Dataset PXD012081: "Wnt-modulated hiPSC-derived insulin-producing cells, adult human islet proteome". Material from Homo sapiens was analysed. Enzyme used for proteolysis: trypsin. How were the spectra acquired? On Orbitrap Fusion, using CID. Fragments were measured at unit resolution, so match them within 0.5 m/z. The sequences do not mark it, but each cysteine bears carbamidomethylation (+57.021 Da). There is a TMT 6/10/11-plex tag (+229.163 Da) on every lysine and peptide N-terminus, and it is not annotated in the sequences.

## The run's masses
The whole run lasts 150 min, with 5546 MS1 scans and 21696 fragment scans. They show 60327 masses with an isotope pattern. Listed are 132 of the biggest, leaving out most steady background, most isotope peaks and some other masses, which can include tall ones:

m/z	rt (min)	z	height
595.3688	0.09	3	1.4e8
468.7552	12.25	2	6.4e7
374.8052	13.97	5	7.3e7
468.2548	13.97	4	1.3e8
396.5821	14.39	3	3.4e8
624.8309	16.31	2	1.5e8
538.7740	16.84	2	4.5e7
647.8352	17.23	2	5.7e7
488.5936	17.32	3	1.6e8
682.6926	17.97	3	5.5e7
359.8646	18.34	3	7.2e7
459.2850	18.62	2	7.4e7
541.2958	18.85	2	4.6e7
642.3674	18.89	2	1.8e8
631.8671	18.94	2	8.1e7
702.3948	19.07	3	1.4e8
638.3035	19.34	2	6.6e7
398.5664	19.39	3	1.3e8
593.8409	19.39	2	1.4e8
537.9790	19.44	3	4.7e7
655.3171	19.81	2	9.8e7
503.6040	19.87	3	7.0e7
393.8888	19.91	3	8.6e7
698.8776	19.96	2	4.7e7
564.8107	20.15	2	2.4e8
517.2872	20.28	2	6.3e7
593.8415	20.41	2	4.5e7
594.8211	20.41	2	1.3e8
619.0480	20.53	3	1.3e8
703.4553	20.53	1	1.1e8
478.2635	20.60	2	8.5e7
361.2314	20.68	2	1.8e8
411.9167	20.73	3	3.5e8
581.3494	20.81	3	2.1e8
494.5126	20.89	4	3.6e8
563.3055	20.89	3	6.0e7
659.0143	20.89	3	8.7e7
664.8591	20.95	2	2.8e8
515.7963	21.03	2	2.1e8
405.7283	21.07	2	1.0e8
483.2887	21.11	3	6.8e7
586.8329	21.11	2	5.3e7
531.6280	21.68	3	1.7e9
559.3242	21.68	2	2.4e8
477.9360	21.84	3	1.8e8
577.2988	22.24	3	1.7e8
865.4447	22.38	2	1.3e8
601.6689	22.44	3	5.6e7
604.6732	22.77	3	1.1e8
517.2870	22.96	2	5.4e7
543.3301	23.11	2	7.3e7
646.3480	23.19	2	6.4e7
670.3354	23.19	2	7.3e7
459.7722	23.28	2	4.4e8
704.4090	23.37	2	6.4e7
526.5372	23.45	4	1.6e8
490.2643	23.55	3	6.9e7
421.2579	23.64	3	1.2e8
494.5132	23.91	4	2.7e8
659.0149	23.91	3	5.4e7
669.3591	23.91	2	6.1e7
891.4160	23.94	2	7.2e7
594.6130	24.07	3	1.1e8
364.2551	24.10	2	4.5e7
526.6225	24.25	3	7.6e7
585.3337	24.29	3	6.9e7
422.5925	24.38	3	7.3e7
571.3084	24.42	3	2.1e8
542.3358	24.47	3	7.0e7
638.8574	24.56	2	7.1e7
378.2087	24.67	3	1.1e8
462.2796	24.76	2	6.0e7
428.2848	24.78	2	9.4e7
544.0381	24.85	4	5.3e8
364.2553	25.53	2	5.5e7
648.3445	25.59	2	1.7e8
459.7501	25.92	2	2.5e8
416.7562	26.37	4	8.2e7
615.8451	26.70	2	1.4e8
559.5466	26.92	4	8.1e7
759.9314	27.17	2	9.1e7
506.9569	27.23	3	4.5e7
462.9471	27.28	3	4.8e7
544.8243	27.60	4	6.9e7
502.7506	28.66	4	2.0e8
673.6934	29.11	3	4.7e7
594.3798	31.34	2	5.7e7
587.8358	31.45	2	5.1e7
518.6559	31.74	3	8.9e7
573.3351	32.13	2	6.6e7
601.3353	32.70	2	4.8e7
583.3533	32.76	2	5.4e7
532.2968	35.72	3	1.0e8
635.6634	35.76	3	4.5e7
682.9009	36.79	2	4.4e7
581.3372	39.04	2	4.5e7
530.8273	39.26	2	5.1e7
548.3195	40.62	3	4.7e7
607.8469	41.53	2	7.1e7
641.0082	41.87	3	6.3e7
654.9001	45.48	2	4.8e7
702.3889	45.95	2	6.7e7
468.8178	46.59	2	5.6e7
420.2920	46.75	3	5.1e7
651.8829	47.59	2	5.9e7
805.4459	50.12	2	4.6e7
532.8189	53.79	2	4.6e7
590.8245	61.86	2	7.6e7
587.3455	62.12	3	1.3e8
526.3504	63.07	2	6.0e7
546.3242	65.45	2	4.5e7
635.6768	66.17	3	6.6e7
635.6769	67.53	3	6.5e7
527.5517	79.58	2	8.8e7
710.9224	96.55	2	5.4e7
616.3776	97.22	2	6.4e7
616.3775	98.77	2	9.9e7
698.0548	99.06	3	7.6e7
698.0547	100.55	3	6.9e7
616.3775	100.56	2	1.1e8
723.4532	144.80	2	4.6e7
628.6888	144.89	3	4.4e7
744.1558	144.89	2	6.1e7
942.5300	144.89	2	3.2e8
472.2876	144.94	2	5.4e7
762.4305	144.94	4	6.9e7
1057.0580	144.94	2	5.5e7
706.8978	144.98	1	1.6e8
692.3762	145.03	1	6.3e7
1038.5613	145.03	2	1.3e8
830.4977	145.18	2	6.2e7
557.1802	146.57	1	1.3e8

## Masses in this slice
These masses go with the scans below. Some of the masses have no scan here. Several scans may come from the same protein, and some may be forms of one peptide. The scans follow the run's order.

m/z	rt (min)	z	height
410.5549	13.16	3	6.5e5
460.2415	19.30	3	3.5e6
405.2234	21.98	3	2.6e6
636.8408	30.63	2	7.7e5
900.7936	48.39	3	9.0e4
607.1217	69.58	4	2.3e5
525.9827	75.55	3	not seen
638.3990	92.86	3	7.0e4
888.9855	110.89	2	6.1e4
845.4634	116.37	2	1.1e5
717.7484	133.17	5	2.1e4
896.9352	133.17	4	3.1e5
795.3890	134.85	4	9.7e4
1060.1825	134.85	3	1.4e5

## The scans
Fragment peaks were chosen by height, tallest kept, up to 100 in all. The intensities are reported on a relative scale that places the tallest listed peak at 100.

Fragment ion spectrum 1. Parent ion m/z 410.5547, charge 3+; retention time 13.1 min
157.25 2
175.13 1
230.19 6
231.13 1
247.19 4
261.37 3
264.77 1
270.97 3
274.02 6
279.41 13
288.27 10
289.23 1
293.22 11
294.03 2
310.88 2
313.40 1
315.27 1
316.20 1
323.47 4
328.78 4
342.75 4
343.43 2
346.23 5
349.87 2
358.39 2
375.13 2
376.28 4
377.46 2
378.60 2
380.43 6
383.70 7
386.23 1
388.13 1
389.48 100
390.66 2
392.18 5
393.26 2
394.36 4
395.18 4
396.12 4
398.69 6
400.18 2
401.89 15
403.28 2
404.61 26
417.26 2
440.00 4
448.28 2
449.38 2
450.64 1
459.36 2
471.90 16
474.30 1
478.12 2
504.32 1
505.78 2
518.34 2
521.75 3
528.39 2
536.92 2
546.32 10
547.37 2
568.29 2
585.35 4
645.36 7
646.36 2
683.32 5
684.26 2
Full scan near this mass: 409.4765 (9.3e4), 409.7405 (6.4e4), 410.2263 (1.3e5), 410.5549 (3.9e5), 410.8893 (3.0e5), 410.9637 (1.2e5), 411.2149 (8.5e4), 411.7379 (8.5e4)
Hits: {"M(ox)AHVEELR": 0.99}
Labelled peaks:
404.61  prec-H2O 3+
471.90  b6 2+
279.41  y7-H2O 3+
293.22  b3 2+
546.32  y4
288.27  y2
645.36  y5
585.35  b3
342.75  b4 2+
547.37  y4 isotope
417.26  y3
646.36  y5 isotope

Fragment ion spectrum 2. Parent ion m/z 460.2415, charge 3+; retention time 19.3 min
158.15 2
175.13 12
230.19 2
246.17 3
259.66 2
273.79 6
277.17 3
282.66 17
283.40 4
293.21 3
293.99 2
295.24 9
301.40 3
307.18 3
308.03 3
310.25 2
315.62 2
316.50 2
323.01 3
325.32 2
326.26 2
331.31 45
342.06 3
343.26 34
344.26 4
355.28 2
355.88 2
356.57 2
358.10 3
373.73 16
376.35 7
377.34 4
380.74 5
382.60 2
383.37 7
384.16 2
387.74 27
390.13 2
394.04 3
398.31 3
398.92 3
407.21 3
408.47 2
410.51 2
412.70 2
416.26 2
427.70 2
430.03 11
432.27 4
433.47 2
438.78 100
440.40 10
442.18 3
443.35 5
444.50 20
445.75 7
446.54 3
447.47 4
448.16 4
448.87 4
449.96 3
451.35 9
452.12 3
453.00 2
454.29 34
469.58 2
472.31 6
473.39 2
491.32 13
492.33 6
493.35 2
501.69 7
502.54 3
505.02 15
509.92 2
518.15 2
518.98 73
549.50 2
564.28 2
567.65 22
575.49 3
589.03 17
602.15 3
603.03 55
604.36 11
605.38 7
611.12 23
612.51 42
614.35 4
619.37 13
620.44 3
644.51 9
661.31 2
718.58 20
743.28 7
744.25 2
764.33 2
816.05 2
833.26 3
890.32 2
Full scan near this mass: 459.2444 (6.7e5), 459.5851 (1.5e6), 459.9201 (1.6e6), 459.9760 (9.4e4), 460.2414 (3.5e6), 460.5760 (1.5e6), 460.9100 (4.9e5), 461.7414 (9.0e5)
Hits: {"CRDVFEPAR": 0.99}
Labelled peaks:
518.98  b6 2+
603.03  b8 2+
331.31  b3 2+
343.26  y3
567.65  b7 2+
718.58  y6
619.37  y5
175.13  y1
472.31  y4
246.17  y2
620.44  y5 isotope
390.13  b1
473.39  y4 isotope

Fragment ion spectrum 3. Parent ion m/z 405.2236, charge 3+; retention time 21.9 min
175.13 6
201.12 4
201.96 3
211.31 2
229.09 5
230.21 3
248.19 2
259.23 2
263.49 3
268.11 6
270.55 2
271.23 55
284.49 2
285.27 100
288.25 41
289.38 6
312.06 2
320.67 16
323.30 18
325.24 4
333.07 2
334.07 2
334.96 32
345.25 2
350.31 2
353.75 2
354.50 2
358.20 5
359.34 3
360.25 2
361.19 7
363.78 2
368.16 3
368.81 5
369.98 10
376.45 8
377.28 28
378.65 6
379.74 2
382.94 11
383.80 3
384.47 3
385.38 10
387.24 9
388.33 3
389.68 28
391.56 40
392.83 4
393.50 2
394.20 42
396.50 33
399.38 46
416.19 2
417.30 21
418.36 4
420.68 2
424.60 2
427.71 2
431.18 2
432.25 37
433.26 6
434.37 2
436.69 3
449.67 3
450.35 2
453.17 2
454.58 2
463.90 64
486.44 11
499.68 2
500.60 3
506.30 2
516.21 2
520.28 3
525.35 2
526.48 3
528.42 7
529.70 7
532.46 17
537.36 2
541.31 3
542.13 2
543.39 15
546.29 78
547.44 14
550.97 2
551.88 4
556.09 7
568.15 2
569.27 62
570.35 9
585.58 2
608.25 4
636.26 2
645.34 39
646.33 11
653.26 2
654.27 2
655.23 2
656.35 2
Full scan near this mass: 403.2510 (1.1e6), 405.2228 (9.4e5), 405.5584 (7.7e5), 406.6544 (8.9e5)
Compared with scan 1, this peptide measures about 15.99 Da lighter. Recurring here: scan 1's y2, y3, y4 and y5. Moved by the same mass, divided by the ion's charge: scan 1's b3 to 569.27, b4 2+ to 334.96, b6 2+ to 463.90.
Hits: {"MAHVEELR": 0.99}
Labelled peaks:
285.27  b3 2+ or y7 3+
546.29  y4
463.90  b6 2+
569.27  b3
288.25  y2
391.56  y6 2+
645.34  y5
432.25  b2
334.96  b4 2+
417.30  y3
323.30  y5 2+
547.44  y4 isotope
646.33  y5 isotope
382.94  y6-H2O 2+
570.35  b3 isotope
361.19  b1
433.26  b2 isotope
175.13  y1
418.36  y3 isotope
541.31  a3

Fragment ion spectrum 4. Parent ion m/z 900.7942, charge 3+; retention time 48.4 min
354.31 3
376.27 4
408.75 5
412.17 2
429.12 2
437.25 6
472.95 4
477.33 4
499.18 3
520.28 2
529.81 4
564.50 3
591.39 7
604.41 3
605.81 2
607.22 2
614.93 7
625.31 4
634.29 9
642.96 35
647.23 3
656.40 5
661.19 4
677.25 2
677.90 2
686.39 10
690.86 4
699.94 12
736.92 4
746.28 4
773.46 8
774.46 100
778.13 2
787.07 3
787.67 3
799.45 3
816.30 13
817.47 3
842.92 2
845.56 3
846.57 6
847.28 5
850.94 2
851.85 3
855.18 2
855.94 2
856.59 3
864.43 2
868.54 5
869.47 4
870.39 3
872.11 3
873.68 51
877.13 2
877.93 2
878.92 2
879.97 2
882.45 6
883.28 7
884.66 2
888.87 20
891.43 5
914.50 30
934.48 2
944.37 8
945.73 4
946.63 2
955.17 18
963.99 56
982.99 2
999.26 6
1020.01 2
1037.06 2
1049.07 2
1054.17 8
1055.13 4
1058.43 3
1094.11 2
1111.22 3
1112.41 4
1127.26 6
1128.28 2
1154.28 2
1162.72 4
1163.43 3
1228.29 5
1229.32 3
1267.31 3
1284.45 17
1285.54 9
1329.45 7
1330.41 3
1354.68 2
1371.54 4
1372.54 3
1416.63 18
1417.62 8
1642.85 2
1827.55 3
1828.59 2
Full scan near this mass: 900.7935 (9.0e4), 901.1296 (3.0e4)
Hits: {"NEMGIPQQTTSPENAGPQNTK": 0.99}
Labelled peaks:
774.46  b5
963.99  y16 2+
873.68  y6
642.96  y10 2+
914.50  b15 2+
955.17  y16-H2O 2+ or y16-NH3 2+
1416.63  b11
1284.45  y10
816.30  y5
699.94  b11-H2O 2+
686.39  y11 2+
634.29  y10-NH3 2+ or y10-H2O 2+
1285.54  y10 isotope
944.37  y7
1417.62  b11 isotope
1329.45  b10
591.39  y3
999.26  b7
661.19  b4
1371.54  y11
736.92  y12 2+
376.27  y1
1112.41  b19 2+
477.33  y2
1058.43  y8
1372.54  y11 isotope
1330.41  b10 isotope
817.47  y5 isotope

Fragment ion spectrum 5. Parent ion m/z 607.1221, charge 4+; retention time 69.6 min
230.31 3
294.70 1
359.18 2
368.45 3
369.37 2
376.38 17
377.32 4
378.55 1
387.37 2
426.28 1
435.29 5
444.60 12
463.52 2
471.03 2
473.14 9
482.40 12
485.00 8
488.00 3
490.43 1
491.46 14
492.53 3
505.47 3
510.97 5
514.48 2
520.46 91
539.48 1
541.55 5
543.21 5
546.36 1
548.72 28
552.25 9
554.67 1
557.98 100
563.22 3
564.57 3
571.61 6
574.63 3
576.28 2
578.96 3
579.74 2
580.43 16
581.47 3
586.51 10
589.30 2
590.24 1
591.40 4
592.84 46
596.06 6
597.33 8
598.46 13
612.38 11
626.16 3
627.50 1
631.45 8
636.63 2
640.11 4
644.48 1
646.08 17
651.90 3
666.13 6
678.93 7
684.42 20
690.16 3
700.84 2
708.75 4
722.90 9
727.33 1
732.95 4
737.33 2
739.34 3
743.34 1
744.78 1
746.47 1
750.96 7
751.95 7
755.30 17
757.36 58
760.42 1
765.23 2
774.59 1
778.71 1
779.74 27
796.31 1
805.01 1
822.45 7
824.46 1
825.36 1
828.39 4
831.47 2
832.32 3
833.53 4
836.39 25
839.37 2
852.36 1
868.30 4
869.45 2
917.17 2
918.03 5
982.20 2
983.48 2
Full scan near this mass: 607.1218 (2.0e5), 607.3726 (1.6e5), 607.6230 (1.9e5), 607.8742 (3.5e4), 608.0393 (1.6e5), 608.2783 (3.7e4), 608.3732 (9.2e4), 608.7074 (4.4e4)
Hits: {"KTGKPMINLYTDK": 0.99}
Labelled peaks:
557.98  b9 3+
520.46  b8 3+
592.84  y3
548.72  y7 2+
779.74  b8 2+
836.39  b9 2+
684.42  b12 3+
646.08  b11 3+
755.30  y4
376.38  y1
580.43  y11 3+
491.46  y2
482.40  b7 3+
444.60  b6 3+
612.38  b10 3+
722.90  b7 2+
552.25  b4 2+
666.13  b6 2+
377.32  y1 isotope
492.53  y2 isotope

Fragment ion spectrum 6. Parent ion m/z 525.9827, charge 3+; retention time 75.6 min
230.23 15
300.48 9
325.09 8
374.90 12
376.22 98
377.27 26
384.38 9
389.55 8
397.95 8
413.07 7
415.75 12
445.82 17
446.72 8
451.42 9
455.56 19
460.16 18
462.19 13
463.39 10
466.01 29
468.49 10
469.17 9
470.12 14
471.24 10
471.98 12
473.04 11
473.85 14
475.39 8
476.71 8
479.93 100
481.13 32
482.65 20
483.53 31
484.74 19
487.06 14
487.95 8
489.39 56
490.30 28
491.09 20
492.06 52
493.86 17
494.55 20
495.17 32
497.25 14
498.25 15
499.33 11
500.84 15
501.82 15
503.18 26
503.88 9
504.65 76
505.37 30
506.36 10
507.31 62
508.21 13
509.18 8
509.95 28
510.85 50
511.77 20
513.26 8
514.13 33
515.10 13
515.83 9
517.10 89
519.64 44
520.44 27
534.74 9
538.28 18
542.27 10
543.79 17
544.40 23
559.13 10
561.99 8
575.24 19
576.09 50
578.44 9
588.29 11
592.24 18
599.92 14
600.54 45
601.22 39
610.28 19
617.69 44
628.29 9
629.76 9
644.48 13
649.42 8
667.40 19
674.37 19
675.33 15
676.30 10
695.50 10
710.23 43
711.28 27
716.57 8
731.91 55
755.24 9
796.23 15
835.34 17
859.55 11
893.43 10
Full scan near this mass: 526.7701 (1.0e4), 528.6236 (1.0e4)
Hits: no reliable match

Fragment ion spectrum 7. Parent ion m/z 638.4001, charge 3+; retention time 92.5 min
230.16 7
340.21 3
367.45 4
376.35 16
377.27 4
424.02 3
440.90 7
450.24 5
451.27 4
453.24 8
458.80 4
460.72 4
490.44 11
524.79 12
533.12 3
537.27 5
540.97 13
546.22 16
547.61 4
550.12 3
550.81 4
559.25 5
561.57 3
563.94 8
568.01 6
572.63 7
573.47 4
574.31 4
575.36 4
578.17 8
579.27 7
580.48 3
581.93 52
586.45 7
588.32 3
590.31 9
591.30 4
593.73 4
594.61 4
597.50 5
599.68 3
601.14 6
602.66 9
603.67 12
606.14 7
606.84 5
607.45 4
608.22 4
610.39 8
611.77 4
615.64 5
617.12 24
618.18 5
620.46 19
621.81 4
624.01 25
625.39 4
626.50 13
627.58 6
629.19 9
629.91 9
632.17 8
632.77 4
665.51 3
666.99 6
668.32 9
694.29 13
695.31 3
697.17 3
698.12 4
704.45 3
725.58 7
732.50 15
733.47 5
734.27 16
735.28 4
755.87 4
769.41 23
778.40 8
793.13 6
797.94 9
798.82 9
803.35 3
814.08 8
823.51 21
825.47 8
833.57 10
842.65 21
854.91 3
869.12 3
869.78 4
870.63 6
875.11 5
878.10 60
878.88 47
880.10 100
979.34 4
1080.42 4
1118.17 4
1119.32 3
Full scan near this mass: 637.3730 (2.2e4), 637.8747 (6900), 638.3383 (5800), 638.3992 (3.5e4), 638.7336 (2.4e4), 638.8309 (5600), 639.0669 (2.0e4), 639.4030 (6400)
Hits: {"GYGAGVVTVFKK": 0.99}
Labelled peaks:
769.41  b11 2+
734.27  b6
376.35  y1
732.50  y10 2+
540.97  y5 2+
490.44  y4 2+
833.57  b7
590.31  y6 2+
668.32  y8 2+
450.24  b2
377.27  y1 isotope
735.28  b6 isotope

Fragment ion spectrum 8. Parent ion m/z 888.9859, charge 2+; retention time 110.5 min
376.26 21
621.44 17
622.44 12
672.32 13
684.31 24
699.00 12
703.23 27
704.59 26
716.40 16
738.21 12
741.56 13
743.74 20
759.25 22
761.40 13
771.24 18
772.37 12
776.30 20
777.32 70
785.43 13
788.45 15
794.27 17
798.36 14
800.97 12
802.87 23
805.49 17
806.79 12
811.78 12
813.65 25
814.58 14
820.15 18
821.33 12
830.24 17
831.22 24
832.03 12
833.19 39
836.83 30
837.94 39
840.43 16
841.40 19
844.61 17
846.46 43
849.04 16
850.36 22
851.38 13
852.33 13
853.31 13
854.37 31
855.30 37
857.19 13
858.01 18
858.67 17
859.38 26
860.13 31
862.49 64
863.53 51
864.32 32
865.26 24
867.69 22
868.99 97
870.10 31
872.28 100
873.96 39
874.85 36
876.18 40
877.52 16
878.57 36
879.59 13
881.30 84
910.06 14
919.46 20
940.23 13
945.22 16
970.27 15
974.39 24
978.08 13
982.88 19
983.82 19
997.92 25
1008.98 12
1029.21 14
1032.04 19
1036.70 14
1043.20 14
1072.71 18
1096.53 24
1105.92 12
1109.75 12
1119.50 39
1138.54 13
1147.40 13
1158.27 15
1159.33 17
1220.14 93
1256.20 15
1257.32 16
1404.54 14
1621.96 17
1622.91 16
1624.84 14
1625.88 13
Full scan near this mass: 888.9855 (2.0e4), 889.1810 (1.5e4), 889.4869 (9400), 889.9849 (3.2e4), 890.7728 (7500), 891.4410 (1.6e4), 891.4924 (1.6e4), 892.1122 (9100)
Hits: unassigned

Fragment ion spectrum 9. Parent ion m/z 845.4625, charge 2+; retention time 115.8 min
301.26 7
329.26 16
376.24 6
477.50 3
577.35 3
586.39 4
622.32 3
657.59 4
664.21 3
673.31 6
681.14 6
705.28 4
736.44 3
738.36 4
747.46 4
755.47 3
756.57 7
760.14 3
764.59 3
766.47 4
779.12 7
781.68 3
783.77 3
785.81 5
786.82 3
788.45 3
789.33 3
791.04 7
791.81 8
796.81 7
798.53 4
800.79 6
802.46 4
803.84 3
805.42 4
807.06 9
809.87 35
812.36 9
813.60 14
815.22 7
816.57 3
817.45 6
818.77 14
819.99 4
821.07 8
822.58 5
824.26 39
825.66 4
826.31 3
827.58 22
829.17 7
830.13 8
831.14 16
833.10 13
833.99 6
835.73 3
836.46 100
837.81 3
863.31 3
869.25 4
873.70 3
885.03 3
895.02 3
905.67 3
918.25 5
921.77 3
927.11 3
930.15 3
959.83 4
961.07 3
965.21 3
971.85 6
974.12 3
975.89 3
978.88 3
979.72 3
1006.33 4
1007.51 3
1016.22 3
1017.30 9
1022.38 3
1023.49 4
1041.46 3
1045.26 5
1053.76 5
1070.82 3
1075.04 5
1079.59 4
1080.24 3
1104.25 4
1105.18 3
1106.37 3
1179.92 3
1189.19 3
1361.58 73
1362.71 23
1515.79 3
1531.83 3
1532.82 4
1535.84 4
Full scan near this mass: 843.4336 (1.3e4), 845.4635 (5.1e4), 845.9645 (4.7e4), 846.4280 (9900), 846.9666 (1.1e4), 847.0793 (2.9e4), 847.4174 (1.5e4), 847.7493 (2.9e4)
Hits: {"VPCSPLAVVAYER": 0.90}
Labelled peaks:
836.46  prec-H2O 2+
1361.58  y12
1362.71  y12 isotope
329.26  b1
807.06  y7
1017.30  y9
673.31  b4
1515.79  b12

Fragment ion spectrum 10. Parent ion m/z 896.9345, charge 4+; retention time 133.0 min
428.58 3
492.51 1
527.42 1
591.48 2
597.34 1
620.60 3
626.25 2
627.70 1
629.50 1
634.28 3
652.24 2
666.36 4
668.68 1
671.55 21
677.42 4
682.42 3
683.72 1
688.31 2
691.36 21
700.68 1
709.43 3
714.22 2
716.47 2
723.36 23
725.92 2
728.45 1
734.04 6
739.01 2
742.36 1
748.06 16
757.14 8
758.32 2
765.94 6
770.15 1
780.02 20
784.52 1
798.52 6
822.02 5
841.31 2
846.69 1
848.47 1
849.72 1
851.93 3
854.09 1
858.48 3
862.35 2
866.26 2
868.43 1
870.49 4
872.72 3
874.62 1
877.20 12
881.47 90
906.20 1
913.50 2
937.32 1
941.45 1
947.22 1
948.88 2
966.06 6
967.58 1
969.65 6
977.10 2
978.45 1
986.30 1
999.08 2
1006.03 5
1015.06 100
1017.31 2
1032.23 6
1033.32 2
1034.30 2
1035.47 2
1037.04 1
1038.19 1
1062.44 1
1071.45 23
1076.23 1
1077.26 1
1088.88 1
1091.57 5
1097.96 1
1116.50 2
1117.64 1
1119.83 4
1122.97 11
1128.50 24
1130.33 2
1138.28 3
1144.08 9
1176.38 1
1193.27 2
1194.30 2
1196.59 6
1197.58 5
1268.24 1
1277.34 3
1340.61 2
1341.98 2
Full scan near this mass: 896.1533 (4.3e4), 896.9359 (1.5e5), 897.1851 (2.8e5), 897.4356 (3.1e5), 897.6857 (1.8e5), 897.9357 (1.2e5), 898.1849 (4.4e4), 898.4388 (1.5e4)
Hits: {"M(ox)DVVGTGQCHNIPCEEGDKLQLFCFR": 0.99}
Labelled peaks:
1128.50  y16 2+
1071.45  y15 2+
1122.97  b18 2+
1196.59  y17 2+
870.49  y6

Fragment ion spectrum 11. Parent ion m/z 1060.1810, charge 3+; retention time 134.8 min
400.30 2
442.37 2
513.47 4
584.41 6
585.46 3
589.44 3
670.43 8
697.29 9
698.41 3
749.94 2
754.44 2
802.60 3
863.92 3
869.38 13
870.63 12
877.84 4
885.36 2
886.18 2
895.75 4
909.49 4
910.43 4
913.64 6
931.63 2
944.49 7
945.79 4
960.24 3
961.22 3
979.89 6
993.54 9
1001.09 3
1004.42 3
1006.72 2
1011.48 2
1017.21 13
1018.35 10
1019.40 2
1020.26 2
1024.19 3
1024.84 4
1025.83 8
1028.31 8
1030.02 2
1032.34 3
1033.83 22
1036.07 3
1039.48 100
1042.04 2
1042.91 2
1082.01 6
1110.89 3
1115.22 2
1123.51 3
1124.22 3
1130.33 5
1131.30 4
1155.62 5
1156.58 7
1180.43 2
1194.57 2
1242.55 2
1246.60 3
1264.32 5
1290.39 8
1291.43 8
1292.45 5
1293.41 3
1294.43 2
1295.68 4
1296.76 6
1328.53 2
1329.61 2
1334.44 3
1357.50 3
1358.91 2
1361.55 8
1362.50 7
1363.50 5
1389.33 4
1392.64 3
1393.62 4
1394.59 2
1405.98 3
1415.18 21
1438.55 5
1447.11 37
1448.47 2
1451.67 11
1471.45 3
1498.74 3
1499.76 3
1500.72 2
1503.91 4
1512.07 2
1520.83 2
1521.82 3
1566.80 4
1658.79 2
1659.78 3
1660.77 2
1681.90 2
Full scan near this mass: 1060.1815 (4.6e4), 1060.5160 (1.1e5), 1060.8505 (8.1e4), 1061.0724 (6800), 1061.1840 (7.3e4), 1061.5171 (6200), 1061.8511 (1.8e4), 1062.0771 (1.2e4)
Hits: {"GLLALGDYM(ox)NVQCHACIGGTNVGEDIR": 0.99}
Labelled peaks:
1447.11  y26 2+
869.38  b7
1017.21  y10
1018.35  y10 isotope
697.29  b5
1290.39  y12
1361.55  y13
1362.50  y13 isotope
1130.33  y11
1131.30  y11 isotope
1295.68  b22 2+
909.49  b14 2+
1024.84  b16 2+
698.41  b5 isotope
1392.64  b11
960.24  y9
1032.34  b8
754.44  b6

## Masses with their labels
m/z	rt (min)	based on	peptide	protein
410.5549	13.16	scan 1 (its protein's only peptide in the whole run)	M(ox)AHVEELR	ZC4H2 (rests on one peptide)
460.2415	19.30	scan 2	CRDVFEPAR	ADPRS
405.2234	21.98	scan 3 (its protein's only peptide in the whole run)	MAHVEELR	ZC4H2 (rests on one peptide)
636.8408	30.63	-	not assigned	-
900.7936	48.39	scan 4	NEMGIPQQTTSPENAGPQNTK	DLGAP5
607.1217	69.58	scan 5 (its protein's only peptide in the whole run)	KTGKPMINLYTDK	TAF15 (rests on one peptide)
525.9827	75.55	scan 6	not assigned	-
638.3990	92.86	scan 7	GYGAGVVTVFKK	ADPRS
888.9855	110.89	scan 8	not assigned	-
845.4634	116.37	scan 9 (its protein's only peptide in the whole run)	VPCSPLAVVAYER	GREB1 (rests on one peptide)
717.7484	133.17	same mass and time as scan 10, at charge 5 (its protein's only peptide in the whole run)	M(ox)DVVGTGQCHNIPCEEGDKLQLFCFR	IFI16 (rests on one peptide)
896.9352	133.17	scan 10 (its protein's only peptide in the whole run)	M(ox)DVVGTGQCHNIPCEEGDKLQLFCFR	IFI16 (rests on one peptide)
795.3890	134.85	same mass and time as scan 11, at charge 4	GLLALGDYM(ox)NVQCHACIGGTNVGEDIR	EIF4A3
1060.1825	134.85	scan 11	GLLALGDYM(ox)NVQCHACIGGTNVGEDIR	EIF4A3

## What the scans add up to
- Scans 2 and 7: 2 peptides of ADP-ribosylhydrolase ARH3 (ADPRS, Q9NX46). These scans cover residues 115-126 and 132-140 of its 363 residues.